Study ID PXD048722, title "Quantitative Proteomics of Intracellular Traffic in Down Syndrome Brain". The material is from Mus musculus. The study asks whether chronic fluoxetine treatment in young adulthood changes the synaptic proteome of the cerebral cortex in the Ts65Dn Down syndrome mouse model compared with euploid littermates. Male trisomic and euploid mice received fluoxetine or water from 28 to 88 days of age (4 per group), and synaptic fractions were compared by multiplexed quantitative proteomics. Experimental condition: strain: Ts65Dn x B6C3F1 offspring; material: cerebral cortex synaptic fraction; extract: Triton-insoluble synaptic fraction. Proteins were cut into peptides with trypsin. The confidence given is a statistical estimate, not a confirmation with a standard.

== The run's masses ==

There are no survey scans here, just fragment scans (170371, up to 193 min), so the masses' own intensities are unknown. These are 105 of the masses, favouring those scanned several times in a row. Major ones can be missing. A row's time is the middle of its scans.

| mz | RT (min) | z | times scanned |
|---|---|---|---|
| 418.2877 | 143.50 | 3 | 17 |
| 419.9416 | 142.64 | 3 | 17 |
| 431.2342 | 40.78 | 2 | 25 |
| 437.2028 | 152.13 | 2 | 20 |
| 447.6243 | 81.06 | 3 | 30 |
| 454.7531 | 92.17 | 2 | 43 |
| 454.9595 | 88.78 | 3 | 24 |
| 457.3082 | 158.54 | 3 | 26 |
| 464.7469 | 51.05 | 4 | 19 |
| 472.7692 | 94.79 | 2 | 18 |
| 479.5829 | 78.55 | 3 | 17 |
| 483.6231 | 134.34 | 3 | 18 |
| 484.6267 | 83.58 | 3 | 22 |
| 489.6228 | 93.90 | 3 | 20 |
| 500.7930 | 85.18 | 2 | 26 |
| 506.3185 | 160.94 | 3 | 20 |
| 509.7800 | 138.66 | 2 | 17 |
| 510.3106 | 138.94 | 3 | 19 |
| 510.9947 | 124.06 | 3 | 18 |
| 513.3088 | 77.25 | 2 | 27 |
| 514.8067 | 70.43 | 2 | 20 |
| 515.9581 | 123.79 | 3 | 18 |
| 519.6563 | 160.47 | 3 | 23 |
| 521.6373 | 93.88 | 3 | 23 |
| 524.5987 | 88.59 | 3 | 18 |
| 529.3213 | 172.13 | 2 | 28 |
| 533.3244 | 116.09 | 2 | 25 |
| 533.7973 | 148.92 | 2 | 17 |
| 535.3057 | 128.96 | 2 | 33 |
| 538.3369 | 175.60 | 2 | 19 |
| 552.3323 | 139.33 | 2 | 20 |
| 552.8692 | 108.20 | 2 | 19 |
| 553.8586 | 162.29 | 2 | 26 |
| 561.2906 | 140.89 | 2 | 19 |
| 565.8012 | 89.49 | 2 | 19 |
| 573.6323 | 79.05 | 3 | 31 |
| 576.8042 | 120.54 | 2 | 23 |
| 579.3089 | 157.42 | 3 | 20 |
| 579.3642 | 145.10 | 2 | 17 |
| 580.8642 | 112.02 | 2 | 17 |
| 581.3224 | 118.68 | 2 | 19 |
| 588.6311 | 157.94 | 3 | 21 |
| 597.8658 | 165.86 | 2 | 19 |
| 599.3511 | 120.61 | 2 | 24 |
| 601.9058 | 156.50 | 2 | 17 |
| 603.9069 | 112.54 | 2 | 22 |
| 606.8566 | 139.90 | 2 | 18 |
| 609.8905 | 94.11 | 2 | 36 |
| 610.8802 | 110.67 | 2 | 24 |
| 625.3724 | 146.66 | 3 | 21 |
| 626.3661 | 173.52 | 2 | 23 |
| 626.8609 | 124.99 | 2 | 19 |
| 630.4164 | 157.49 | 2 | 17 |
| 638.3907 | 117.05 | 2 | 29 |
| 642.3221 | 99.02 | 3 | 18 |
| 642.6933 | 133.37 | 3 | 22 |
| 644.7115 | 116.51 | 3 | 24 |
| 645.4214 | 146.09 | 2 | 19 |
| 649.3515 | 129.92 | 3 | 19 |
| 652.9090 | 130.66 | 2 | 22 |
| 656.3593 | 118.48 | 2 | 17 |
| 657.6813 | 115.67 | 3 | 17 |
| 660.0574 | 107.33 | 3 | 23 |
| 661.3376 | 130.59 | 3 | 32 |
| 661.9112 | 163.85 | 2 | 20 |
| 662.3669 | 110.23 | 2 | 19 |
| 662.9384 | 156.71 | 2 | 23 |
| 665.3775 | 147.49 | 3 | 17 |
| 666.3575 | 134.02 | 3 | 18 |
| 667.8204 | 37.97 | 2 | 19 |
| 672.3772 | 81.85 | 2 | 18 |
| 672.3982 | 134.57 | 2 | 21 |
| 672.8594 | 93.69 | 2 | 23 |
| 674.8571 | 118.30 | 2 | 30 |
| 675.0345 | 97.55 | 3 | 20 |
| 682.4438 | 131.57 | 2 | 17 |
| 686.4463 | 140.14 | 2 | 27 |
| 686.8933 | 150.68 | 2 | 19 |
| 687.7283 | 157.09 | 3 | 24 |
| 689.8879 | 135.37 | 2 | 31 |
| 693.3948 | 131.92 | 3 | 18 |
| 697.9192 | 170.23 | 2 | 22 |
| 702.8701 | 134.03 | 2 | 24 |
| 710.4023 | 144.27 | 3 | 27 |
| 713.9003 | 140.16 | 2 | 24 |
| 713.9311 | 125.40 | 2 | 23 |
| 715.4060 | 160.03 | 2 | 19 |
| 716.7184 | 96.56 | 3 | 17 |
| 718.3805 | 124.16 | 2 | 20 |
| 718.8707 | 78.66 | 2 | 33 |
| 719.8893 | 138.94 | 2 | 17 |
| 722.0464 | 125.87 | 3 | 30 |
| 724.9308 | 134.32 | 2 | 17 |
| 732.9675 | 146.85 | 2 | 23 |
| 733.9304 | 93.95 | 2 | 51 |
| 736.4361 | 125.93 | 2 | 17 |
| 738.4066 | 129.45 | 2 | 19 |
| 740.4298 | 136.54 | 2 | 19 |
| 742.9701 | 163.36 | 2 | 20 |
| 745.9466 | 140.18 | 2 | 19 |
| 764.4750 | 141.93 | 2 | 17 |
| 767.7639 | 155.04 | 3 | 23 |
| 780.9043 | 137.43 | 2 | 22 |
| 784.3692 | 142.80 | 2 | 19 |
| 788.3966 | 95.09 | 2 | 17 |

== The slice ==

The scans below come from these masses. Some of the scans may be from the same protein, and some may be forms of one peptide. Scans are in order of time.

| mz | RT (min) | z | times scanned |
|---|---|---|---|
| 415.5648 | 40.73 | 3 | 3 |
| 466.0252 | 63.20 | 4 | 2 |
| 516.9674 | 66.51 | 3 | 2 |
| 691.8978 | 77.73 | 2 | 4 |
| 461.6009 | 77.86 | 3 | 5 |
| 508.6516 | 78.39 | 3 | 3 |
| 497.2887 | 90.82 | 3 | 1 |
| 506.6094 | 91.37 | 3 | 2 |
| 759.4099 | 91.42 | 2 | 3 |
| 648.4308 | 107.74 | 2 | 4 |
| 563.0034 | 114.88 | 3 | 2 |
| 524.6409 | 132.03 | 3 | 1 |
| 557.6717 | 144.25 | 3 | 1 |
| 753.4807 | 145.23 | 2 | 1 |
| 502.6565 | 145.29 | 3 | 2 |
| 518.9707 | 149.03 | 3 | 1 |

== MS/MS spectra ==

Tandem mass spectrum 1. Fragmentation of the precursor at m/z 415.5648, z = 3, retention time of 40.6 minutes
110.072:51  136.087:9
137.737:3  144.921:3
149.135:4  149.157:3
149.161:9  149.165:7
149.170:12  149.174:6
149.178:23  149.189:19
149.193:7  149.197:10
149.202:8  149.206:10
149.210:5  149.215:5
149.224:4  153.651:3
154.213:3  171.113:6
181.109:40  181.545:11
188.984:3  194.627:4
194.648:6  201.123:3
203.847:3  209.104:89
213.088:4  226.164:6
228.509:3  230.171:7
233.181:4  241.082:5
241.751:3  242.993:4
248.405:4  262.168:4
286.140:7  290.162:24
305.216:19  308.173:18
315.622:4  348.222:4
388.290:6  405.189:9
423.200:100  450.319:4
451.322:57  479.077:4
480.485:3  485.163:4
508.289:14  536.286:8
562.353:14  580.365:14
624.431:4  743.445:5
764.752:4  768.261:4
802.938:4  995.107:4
Interpretation: HAVDIEEK[+304.2071]
Probability: 0.99
Fragment annotation: 423.200 = b4; 209.104 = b2; 451.322 = y1; 110.072 = imm. H; 181.109 = a2; 290.162 = b3-H2O; 305.216 = tag ion; 308.173 = b3; 508.289 = a5; 562.353 = y2-H2O; 580.365 = y2; 405.189 = b4-H2O; 536.286 = b5; 286.140 = internal AVD; 226.164 = y1 2+; 171.113 = internal AV

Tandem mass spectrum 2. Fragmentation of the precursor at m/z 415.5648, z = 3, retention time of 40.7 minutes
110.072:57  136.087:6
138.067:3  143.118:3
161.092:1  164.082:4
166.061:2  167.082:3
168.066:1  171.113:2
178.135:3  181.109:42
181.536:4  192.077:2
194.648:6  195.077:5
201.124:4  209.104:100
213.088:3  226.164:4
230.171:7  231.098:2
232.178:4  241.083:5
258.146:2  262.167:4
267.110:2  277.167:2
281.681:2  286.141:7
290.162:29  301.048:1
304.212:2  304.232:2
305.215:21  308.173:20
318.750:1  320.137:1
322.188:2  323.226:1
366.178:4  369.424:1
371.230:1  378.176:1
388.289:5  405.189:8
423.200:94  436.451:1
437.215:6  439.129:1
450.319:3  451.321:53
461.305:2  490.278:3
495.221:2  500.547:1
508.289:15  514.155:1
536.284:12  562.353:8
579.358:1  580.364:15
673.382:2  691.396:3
The same precursor as scan 1 and at about the same time. Shared peaks include scan 1's b2, b3, b4, b5, y1, y1 2+ and y2.
Interpretation: HAVDIEEK[+304.2071]
Probability: 0.99
Fragment annotation: 209.104 = b2; 423.200 = b4; 110.072 = imm. H; 451.321 = y1; 181.109 = a2; 290.162 = b3-H2O; 305.215 = tag ion; 308.173 = b3; 580.364 = y2; 508.289 = a5; 536.284 = b5; 405.189 = b4-H2O; 562.353 = y2-H2O; 286.141 = internal AVD; 226.164 = y1 2+; 143.118 = internal AV-CO; 691.396 = y3-H2O; 281.681 = y2-H2O 2+; 171.113 = internal AV

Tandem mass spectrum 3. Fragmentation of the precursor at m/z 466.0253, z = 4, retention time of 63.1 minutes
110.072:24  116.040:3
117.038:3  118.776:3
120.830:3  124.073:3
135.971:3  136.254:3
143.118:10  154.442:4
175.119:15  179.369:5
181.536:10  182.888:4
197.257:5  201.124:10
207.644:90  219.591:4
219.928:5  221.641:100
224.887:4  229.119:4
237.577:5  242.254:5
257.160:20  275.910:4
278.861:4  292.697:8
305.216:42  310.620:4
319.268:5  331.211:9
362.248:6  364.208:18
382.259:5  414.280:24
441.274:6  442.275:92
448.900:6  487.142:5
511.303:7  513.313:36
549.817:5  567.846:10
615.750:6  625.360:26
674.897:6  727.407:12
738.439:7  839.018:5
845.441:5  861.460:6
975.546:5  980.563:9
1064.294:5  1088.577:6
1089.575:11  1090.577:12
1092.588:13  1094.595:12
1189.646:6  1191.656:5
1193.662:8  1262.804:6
Interpretation: [+304.2071]-HAVDIEEK[+304.2071]GVR
Probability: 0.99
Fragment annotation: 221.641 = b1 2+; 442.275 = b1; 305.216 = tag ion; 513.313 = b2; 625.360 = y8 2+; 110.072 = imm. H; 414.280 = a1; 257.160 = b2 2+; 364.208 = b4 2+; 175.119 = y1; 727.407 = b4; 201.124 = internal DI-CO; 567.846 = y7 2+; 331.211 = y3; 511.303 = y6 2+; 674.897 = y9 2+; 382.259 = y4 2+; 229.119 = internal DI

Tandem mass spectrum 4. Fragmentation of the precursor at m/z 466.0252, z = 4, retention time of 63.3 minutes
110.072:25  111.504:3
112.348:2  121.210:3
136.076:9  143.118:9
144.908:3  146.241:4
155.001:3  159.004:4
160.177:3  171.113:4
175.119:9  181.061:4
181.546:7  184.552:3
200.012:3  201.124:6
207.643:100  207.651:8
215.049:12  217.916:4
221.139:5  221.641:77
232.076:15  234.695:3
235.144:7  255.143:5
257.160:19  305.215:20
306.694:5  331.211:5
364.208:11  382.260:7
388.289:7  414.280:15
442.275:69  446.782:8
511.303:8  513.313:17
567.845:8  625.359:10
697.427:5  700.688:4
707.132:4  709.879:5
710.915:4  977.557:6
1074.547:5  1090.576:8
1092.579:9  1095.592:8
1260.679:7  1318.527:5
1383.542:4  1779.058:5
Same precursor as scan 3 and at about the same time. The peaks in common include scan 3's b2 2+, b4 2+, y1, y3, y4 2+, y6 2+, y7 2+ and y8 2+.
Interpretation: [+304.2071]-HAVDIEEK[+304.2071]GVR
Probability: 0.99
Fragment annotation: 221.641 = b1 2+; 442.275 = b1; 110.072 = imm. H; 305.215 = tag ion; 257.160 = b2 2+; 513.313 = b2; 414.280 = a1; 364.208 = b4 2+; 625.359 = y8 2+; 143.118 = internal AV-CO; 175.119 = y1; 511.303 = y6 2+; 567.845 = y7 2+; 446.782 = y5 2+; 382.260 = y4 2+; 306.694 = b3 2+; 331.211 = y3; 171.113 = internal AV

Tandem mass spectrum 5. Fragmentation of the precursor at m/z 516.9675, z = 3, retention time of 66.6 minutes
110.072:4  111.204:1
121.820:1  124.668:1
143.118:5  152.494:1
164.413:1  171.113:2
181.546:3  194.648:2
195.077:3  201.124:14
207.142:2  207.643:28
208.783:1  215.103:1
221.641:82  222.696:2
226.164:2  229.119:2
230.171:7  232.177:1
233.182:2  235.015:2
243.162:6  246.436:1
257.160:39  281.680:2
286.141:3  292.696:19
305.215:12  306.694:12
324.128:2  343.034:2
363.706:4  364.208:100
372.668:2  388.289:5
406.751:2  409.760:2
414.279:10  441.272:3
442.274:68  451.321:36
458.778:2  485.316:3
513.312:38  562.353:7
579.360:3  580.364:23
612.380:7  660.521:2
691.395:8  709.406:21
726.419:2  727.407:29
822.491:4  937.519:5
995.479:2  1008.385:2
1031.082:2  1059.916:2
Relative to scan 1, the neutral mass is about 304.21 Da heavier. Recurring here: that scan's y1, y1 2+ and y2. Shifted by that mass: scan 1's b2 to 513.312, b3 to 612.380, b4 to 727.407.
Interpretation: [+304.2071]-HAVDIEEK[+304.2071]
Probability: 0.99
Fragment annotation: 364.208 = b4 2+; 221.641 = b1 2+; 442.274 = b1; 257.160 = b2 2+; 513.312 = b2; 451.321 = y1; 727.407 = b4; 580.364 = y2; 709.406 = y3; 201.124 = internal DI-CO; 306.694 = b3 2+; 305.215 = tag ion; 414.279 = a1; 691.395 = y3-H2O; 562.353 = y2-H2O; 612.380 = b3; 143.118 = internal AV-CO; 937.519 = y5; 822.491 = y4; 110.072 = imm. H; 286.141 = internal AVD; 485.316 = a2; 226.164 = y1 2+; 171.113 = internal AV; 229.119 = internal DI; 281.680 = y2-H2O 2+; 215.103 = internal VD

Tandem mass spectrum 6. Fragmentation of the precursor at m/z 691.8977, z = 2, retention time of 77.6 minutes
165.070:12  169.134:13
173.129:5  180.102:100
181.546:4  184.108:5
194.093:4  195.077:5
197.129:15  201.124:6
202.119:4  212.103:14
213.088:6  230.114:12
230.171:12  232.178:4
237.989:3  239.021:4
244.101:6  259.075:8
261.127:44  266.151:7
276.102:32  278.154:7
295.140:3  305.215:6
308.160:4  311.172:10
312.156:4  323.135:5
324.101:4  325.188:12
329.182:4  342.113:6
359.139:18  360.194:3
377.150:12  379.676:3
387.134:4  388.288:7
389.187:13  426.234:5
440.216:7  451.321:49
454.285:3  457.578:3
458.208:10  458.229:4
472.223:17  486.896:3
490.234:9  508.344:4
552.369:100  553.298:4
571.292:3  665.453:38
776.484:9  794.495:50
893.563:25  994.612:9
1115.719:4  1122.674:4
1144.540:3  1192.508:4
Interpretation: IM[+15.9949]QTVEITK[+304.2071]
Probability: 0.99
Fragment annotation: 552.369 = y2; 794.495 = y4; 451.321 = y1; 261.127 = b2; 665.453 = y3; 276.102 = internal M[+15.9949]Q; 893.563 = y5; 359.139 = internal M[+15.9949]QT-H2O; 472.223 = b4-H2O; 197.129 = b2-CH4SO; 212.103 = internal QT-H2O; 389.187 = b3; 230.114 = internal QT; 377.150 = internal M[+15.9949]QT; 325.188 = b3-CH4SO; 311.172 = internal QTV-H2O; 776.484 = y4-H2O; 994.612 = y6; 490.234 = b4; 305.215 = tag ion; 201.124 = internal TV; 426.234 = b4-CH4SO; 173.129 = internal TV-CO; 1122.674 = y7; 202.119 = internal QT-CO; 458.229 = internal QTVE; 329.182 = internal QTV; 571.292 = b5-H2O

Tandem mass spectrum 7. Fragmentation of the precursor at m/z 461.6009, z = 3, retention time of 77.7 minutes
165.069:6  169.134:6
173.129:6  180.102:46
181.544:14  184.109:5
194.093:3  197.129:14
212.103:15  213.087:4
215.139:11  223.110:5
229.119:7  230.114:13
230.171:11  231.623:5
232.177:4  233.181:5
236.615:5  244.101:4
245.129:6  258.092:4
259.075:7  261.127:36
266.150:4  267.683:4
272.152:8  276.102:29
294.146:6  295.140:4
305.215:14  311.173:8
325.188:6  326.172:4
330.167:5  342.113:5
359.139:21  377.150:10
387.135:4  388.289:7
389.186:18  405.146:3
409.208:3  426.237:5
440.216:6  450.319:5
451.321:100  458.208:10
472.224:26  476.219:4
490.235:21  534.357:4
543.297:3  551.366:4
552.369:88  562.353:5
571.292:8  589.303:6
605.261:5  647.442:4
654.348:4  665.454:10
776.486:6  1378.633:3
Same neutral mass as scan 6, in a different charge state and at about the same time. Shared peaks include that scan's b2, b3, b4, y1, y2 and y3.
Interpretation: IM[+15.9949]QTVEITK[+304.2071]
Probability: 0.99
Fragment annotation: 451.321 = y1; 552.369 = y2; 261.127 = b2; 276.102 = internal M[+15.9949]Q; 472.224 = b4-H2O; 490.235 = b4; 359.139 = internal M[+15.9949]QT-H2O; 389.186 = b3; 212.103 = internal QT-H2O; 197.129 = b2-CH4SO; 305.215 = tag ion; 230.114 = internal QT; 215.139 = internal IT; 377.150 = internal M[+15.9949]QT; 665.454 = y3; 571.292 = b5-H2O; 229.119 = internal VE; 325.188 = b3-CH4SO; 776.486 = y4-H2O; 589.303 = b5; 426.237 = b4-CH4SO; 330.167 = internal TVE; 267.683 = y2-H2O 2+; 654.348 = b6-CH4SO; 647.442 = y3-H2O; 476.219 = internal M[+15.9949]QTV; 534.357 = y2-H2O

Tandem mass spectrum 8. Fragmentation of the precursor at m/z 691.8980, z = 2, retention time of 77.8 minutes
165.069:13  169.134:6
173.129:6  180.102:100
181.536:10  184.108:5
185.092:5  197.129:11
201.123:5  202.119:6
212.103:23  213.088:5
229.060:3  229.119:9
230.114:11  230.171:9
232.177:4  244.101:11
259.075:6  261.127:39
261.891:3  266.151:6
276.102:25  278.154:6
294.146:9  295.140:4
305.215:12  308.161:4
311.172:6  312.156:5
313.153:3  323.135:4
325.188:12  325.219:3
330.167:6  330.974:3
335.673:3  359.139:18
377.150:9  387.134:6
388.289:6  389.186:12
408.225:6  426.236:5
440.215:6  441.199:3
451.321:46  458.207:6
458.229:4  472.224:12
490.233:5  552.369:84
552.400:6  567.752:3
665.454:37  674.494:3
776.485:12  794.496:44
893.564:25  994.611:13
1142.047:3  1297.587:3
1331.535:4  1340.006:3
The same neutral mass as scan 7, at another charge and at about the same time. The peaks in common include scan 7's b2, b3, b4, y1, y2 and y3.
Interpretation: IM[+15.9949]QTVEITK[+304.2071]
Probability: 0.99
Fragment annotation: 552.369 = y2; 451.321 = y1; 794.496 = y4; 261.127 = b2; 665.454 = y3; 276.102 = internal M[+15.9949]Q; 893.564 = y5; 212.103 = internal QT-H2O; 359.139 = internal M[+15.9949]QT-H2O; 994.611 = y6; 305.215 = tag ion; 472.224 = b4-H2O; 389.186 = b3; 776.485 = y4-H2O; 325.188 = b3-CH4SO; 197.129 = b2-CH4SO; 230.114 = internal QT; 377.150 = internal M[+15.9949]QT; 229.119 = internal VE; 202.119 = internal QT-CO; 173.129 = internal TV-CO; 330.167 = internal TVE; 490.233 = b4; 312.156 = internal TVE-H2O; 201.123 = internal TV; 426.236 = b4-CH4SO; 458.229 = internal QTVE

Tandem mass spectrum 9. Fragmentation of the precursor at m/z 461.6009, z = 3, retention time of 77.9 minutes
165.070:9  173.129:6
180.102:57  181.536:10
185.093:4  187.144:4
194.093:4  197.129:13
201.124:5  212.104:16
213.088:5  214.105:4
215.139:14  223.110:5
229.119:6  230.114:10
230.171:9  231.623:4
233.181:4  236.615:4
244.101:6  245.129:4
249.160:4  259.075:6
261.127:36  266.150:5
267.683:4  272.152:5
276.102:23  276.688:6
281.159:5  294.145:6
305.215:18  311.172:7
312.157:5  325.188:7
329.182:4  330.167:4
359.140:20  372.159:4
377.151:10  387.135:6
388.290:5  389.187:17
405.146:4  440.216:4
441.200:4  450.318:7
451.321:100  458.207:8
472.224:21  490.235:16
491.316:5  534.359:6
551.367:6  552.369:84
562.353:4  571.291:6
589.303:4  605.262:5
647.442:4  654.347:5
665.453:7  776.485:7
Same precursor as scan 7 and at about the same time. The peaks in common include scan 7's b2, b3, b4, b5, y1, y2 and y3.
Interpretation: IM[+15.9949]QTVEITK[+304.2071]
Probability: 0.99
Fragment annotation: 451.321 = y1; 552.369 = y2; 261.127 = b2; 276.102 = internal M[+15.9949]Q; 472.224 = b4-H2O; 359.140 = internal M[+15.9949]QT-H2O; 305.215 = tag ion; 389.187 = b3; 490.235 = b4; 212.104 = internal QT-H2O; 215.139 = internal IT; 197.129 = b2-CH4SO; 230.114 = internal QT; 377.151 = internal M[+15.9949]QT; 665.453 = y3; 311.172 = internal QTV-H2O; 776.485 = y4-H2O; 325.188 = b3-CH4SO; 173.129 = internal TV-CO; 534.359 = y2-H2O; 571.291 = b5-H2O; 276.688 = y2 2+; 229.119 = internal VE; 201.124 = internal TV; 312.157 = internal TVE-H2O; 654.347 = b6-CH4SO; 187.144 = internal IT-CO; 372.159 = b3-NH3; 647.442 = y3-H2O; 330.167 = internal TVE; 589.303 = b5; 267.683 = y2-H2O 2+; 329.182 = internal QTV

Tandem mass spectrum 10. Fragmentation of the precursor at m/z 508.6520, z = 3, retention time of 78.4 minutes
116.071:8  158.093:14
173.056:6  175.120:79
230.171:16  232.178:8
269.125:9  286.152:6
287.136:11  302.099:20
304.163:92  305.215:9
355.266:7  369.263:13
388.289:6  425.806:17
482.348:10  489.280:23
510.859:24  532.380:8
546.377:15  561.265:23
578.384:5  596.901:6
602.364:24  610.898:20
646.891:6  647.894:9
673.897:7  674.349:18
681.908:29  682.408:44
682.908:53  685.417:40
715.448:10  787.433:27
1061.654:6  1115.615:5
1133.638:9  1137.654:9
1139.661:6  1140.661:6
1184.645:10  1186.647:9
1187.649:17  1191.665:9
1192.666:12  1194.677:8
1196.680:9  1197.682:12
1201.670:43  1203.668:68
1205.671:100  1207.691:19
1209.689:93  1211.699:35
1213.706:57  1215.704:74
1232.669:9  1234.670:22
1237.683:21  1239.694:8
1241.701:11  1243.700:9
Interpretation: [+304.2071]-K[+304.2071]LLGAEER
Probability: 0.99
Fragment annotation: 304.163 = y2; 175.120 = y1; 787.433 = y7; 510.859 = b4 2+; 561.265 = y5; 610.898 = b6 2+; 674.349 = y6; 425.806 = b2 2+; 546.377 = b5 2+; 158.093 = y1-NH3; 369.263 = b1 2+; 287.136 = y2-NH3; 482.348 = b3 2+; 305.215 = tag ion; 286.152 = y2-H2O

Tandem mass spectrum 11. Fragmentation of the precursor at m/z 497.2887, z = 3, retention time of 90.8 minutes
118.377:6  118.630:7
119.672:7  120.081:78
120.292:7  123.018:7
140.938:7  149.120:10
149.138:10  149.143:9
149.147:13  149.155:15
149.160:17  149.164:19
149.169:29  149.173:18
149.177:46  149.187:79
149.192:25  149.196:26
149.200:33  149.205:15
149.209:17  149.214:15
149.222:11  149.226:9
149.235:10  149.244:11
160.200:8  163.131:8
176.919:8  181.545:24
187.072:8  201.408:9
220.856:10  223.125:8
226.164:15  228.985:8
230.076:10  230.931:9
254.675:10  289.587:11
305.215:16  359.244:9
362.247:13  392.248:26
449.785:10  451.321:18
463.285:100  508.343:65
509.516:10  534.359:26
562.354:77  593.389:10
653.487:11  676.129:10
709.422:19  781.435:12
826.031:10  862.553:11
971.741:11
Interpretation: [+304.2071]-SAVFSGEGK[+304.2071]
Probability: 0.98
Fragment annotation: 463.285 = b2; 120.081 = imm. F; 562.354 = b3; 508.343 = y2; 534.359 = a3; 392.248 = b1; 709.422 = b4; 451.321 = y1; 305.215 = tag ion; 226.164 = y1 2+; 781.435 = y5; 254.675 = y2 2+

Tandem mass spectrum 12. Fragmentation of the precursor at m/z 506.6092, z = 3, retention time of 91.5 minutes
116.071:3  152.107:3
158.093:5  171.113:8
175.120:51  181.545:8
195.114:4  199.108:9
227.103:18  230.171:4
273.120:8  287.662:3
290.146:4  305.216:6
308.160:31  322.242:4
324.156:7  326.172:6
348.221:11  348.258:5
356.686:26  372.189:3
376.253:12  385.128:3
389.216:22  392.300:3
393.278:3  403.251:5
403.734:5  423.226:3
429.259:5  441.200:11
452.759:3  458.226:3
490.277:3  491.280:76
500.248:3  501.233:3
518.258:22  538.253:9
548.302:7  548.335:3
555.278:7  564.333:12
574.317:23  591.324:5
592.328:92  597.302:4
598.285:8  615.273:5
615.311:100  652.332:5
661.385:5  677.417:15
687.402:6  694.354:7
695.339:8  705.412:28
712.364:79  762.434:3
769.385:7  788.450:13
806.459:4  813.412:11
Interpretation: [+304.2071]-ADTLTPPEVDR
Probability: 0.99
Fragment annotation: 615.311 = y5; 592.328 = b3; 712.364 = y6; 491.280 = b2; 175.120 = y1; 308.160 = y5 2+; 705.412 = b4; 356.686 = y6 2+; 574.317 = b3-H2O; 518.258 = y4; 389.216 = y3; 227.103 = internal PE; 677.417 = a4; 788.450 = b5-H2O; 564.333 = a3; 376.253 = b1; 813.412 = y7; 441.200 = internal PEVD; 538.253 = internal PPEVD; 199.108 = internal TP; 171.113 = internal TP-CO; 695.339 = y6-NH3; 273.120 = y2-NH3; 598.285 = y5-NH3; 324.156 = internal PPE; 694.354 = y6-H2O; 687.402 = b4-H2O; 305.216 = tag ion; 326.172 = internal PEV; 158.093 = y1-NH3; 348.258 = a1; 290.146 = y2; 195.114 = y3 2+; 806.459 = b5; 597.302 = y5-H2O; 501.233 = y4-NH3; 500.248 = y4-H2O; 423.226 = internal PPEV; 372.189 = y3-NH3

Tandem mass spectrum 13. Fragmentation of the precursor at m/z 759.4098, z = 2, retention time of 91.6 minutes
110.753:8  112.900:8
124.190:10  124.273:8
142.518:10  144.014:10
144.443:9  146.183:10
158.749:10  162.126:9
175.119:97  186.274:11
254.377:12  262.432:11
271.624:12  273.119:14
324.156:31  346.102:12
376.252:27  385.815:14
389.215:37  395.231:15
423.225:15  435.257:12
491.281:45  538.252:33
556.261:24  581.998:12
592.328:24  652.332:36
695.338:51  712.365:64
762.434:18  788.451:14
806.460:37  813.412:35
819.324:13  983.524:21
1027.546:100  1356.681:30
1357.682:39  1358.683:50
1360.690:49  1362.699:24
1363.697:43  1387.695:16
The same neutral mass as scan 12, in a different charge state and at about the same time. Recurring here: scan 12's b1, b2, b3, b5, y1, y3, y6 and y7.
Interpretation: [+304.2071]-ADTLTPPEVDR
Probability: 0.99
Fragment annotation: 1027.546 = y9; 175.119 = y1; 712.365 = y6; 695.338 = y6-NH3; 491.281 = b2; 806.460 = b5; 389.215 = y3; 813.412 = y7; 538.252 = internal PPEVD; 324.156 = internal PPE; 376.252 = b1; 592.328 = b3; 423.225 = internal PPEV; 788.451 = b5-H2O; 273.119 = y2-NH3

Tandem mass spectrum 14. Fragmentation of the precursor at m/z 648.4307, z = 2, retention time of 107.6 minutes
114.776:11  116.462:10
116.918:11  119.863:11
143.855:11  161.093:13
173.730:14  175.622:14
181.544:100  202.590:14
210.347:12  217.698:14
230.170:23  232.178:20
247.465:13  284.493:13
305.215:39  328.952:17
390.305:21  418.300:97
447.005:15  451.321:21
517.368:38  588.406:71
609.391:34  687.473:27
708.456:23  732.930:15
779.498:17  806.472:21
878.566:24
Interpretation: [+304.2071]-IVAVSAK[+304.2071]
Probability: 0.95
Fragment annotation: 418.300 = b1; 588.406 = b3; 305.215 = tag ion; 517.368 = b2; 609.391 = y3; 687.473 = b4; 878.566 = y6; 708.456 = y4; 451.321 = y1; 390.305 = a1; 779.498 = y5

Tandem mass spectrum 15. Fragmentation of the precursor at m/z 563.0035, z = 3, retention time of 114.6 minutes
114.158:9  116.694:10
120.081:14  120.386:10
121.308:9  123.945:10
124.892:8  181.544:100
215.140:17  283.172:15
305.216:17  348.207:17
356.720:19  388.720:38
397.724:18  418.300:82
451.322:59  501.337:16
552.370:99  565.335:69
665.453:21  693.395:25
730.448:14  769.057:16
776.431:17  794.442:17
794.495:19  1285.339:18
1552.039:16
Relative to scan 8, this peptide measures about 304.21 Da heavier. Shared peaks include that scan's y1, y2, y3 and y4. Shifted by that mass: that scan's b2 to 565.335, b3 to 693.395, b4 to 794.442.
Interpretation: [+304.2071]-IM[+15.9949]QTVEITK[+304.2071]
Probability: 0.99
Fragment annotation: 552.370 = y2; 418.300 = b1; 565.335 = b2; 451.322 = y1; 693.395 = b3; 665.453 = y3; 794.495 = y4; 794.442 = b4; 305.216 = tag ion; 776.431 = b4-H2O; 215.140 = internal IT; 501.337 = b2-CH4SO; 730.448 = b4-CH4SO

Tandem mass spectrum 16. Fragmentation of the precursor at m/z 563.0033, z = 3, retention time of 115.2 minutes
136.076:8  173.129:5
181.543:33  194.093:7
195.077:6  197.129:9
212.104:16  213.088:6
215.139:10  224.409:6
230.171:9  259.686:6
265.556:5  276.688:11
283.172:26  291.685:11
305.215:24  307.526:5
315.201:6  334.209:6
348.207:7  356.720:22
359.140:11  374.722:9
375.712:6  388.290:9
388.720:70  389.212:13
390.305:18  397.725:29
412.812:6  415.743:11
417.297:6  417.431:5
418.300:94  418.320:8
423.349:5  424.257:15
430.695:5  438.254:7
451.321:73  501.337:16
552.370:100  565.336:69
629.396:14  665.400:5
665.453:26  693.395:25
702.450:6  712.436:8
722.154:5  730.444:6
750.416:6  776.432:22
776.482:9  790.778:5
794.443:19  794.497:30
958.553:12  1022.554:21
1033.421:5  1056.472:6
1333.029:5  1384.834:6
The same precursor as scan 15. Shared peaks include that scan's b1, b2, b3, b4, y1, y2, y3 and y4.
Interpretation: [+304.2071]-IM[+15.9949]QTVEITK[+304.2071]
Probability: 0.99
Fragment annotation: 552.370 = y2; 418.300 = b1; 451.321 = y1; 565.336 = b2; 794.497 = y4; 665.453 = y3; 693.395 = b3; 305.215 = tag ion; 776.432 = b4-H2O; 1022.554 = b6; 794.443 = b4; 390.305 = a1; 501.337 = b2-CH4SO; 629.396 = b3-CH4SO; 958.553 = b6-CH4SO; 276.688 = y2 2+; 215.139 = internal IT; 197.129 = internal IT-H2O; 776.482 = y4-H2O; 730.444 = b4-CH4SO; 665.400 = a3

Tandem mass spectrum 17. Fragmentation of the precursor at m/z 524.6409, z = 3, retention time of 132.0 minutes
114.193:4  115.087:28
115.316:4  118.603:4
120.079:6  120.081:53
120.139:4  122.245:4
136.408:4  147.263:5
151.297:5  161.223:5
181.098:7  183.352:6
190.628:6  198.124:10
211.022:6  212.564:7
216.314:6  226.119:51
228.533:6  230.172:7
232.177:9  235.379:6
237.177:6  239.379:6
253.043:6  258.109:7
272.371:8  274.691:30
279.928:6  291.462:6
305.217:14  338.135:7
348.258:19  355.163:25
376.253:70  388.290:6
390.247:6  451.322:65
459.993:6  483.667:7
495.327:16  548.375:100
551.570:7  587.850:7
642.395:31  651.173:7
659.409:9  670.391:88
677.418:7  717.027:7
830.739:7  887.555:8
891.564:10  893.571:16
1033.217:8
Interpretation: [+304.2071]-AFFPQEPK[+304.2071]
Probability: 0.90
Fragment annotation: 548.375 = y2; 670.391 = b3; 376.253 = b1; 451.322 = y1; 120.081 = imm. F; 226.119 = internal PQ; 642.395 = a3; 274.691 = y2 2+; 355.163 = internal PQE; 348.258 = a1; 495.327 = a2; 305.217 = tag ion; 198.124 = internal PQ-CO; 659.409 = y3-H2O; 677.418 = y3; 258.109 = internal QE

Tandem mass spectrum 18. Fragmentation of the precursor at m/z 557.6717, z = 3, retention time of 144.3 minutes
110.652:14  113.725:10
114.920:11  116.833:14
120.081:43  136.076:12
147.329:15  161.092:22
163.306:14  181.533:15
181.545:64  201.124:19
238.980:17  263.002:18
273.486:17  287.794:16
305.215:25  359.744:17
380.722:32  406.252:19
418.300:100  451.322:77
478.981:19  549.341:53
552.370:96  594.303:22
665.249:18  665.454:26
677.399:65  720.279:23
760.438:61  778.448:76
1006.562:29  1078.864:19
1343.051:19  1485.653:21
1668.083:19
Relative to scan 16, this peptide measures about 15.99 Da lighter. Shared peaks include scan 16's b1, y1, y2 and y3. Moved by the same mass: scan 16's b2 to 549.341, b3 to 677.399, b4 to 778.448, b6 to 1006.562.
Interpretation: [+304.2071]-IMQTVEITK[+304.2071]
Probability: 0.99
Fragment annotation: 418.300 = b1; 552.370 = y2; 451.322 = y1; 778.448 = b4; 677.399 = b3; 760.438 = b4-H2O; 549.341 = b2; 1006.562 = b6; 665.454 = y3; 305.215 = tag ion; 201.124 = internal TV

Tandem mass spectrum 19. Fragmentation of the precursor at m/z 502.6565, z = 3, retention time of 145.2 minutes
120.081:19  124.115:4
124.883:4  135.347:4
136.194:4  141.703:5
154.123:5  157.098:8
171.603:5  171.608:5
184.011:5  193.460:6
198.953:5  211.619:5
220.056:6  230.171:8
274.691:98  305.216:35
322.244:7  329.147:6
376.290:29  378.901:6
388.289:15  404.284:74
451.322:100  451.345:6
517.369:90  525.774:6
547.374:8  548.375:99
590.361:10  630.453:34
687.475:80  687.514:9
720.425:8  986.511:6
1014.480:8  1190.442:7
Interpretation: [+304.2071]-VLLGVGDPK[+304.2071]
Probability: 0.99
Fragment annotation: 451.322 = y1; 548.375 = y2; 274.691 = y2 2+; 517.369 = b2; 687.475 = b4; 404.284 = b1; 305.216 = tag ion; 630.453 = b3; 376.290 = a1; 157.098 = internal GV; 720.425 = y4; 329.147 = internal GVGD

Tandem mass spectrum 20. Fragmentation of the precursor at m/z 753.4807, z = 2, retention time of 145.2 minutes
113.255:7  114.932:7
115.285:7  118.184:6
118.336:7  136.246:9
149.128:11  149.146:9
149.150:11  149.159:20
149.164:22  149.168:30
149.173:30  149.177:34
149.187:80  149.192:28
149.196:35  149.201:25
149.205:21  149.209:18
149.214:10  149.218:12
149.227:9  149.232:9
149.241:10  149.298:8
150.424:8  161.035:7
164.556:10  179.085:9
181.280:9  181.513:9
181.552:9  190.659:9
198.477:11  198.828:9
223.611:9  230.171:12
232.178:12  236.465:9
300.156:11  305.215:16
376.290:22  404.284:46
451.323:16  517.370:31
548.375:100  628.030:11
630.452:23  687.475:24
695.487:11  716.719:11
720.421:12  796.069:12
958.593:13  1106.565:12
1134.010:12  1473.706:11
The same neutral mass as scan 19, at another charge and at about the same time. Shared peaks include scan 19's b1, b2, b3, b4, y1, y2 and y4.
Interpretation: [+304.2071]-VLLGVGDPK[+304.2071]
Probability: 0.99
Fragment annotation: 548.375 = y2; 404.284 = b1; 517.370 = b2; 687.475 = b4; 630.452 = b3; 376.290 = a1; 305.215 = tag ion; 451.323 = y1; 958.593 = b7; 720.421 = y4

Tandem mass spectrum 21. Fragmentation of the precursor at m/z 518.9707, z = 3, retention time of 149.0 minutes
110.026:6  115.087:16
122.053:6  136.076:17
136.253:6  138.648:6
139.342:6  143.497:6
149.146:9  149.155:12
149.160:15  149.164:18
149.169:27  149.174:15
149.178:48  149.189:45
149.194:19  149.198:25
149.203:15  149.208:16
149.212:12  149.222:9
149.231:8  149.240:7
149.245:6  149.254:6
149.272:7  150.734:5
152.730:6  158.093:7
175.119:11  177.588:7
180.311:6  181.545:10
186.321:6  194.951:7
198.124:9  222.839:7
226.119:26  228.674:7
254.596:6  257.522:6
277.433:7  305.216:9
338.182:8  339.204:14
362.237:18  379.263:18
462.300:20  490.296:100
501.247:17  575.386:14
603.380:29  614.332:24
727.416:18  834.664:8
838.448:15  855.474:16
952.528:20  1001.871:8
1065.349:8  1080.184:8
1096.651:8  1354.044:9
Interpretation: [+304.2071]-GQIPQILYYR
Probability: 0.99
Fragment annotation: 490.296 = b2; 603.380 = b3; 614.332 = y4; 952.528 = y7; 462.300 = a2; 362.237 = b1; 727.416 = y5; 501.247 = y3; 136.076 = imm. Y; 855.474 = y6; 838.448 = y6-NH3; 575.386 = a3; 339.204 = internal QIP; 175.119 = y1; 305.216 = tag ion; 338.182 = y2; 158.093 = y1-NH3

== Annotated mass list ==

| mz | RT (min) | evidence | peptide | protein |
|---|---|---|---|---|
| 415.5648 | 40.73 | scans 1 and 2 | HAVDIEEK[+304.2071] | Septin4 |
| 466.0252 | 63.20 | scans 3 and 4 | [+304.2071]-HAVDIEEK[+304.2071]GVR | Septin4 |
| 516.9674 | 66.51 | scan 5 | [+304.2071]-HAVDIEEK[+304.2071] | Septin4 |
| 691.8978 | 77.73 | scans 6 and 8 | IM[+15.9949]QTVEITK[+304.2071] | Septin4 |
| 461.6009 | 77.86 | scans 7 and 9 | IM[+15.9949]QTVEITK[+304.2071] | Septin4 |
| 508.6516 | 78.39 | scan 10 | [+304.2071]-K[+304.2071]LLGAEER | Septin4 |
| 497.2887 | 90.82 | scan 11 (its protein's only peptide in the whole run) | [+304.2071]-SAVFSGEGK[+304.2071] | Plekha6 (rests on one peptide) |
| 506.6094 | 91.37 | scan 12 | [+304.2071]-ADTLTPPEVDR | Septin4 |
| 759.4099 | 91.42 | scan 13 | [+304.2071]-ADTLTPPEVDR | Septin4 |
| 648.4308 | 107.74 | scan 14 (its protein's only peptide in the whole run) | [+304.2071]-IVAVSAK[+304.2071] | Cdk5r1 (rests on one peptide) |
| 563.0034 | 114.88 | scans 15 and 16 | [+304.2071]-IM[+15.9949]QTVEITK[+304.2071] | Septin4 |
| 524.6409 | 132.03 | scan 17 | [+304.2071]-AFFPQEPK[+304.2071] | Mycbp2 |
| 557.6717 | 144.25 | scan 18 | [+304.2071]-IMQTVEITK[+304.2071] | Septin4 |
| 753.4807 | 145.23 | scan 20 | [+304.2071]-VLLGVGDPK[+304.2071] | Nop56 |
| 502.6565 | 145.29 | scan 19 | [+304.2071]-VLLGVGDPK[+304.2071] | Nop56 |
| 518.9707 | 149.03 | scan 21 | [+304.2071]-GQIPQILYYR | Mycbp2 |

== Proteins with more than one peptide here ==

- Scans 1, 2, 3, 4, 5, 6, 7, 8, 9, 10, 12, 13, 15, 16 and 18: 5 peptides of Septin-4 (Septin4, P28661). These scans cover residues 174-201 and 291-301 of its 478 residues.
- Scans 17 and 21: 2 peptides of E3 ubiquitin-protein ligase MYCBP2 (Mycbp2, Q7TPH6). These scans cover residues 1872-1881 and 2569-2576 of its 4749 residues.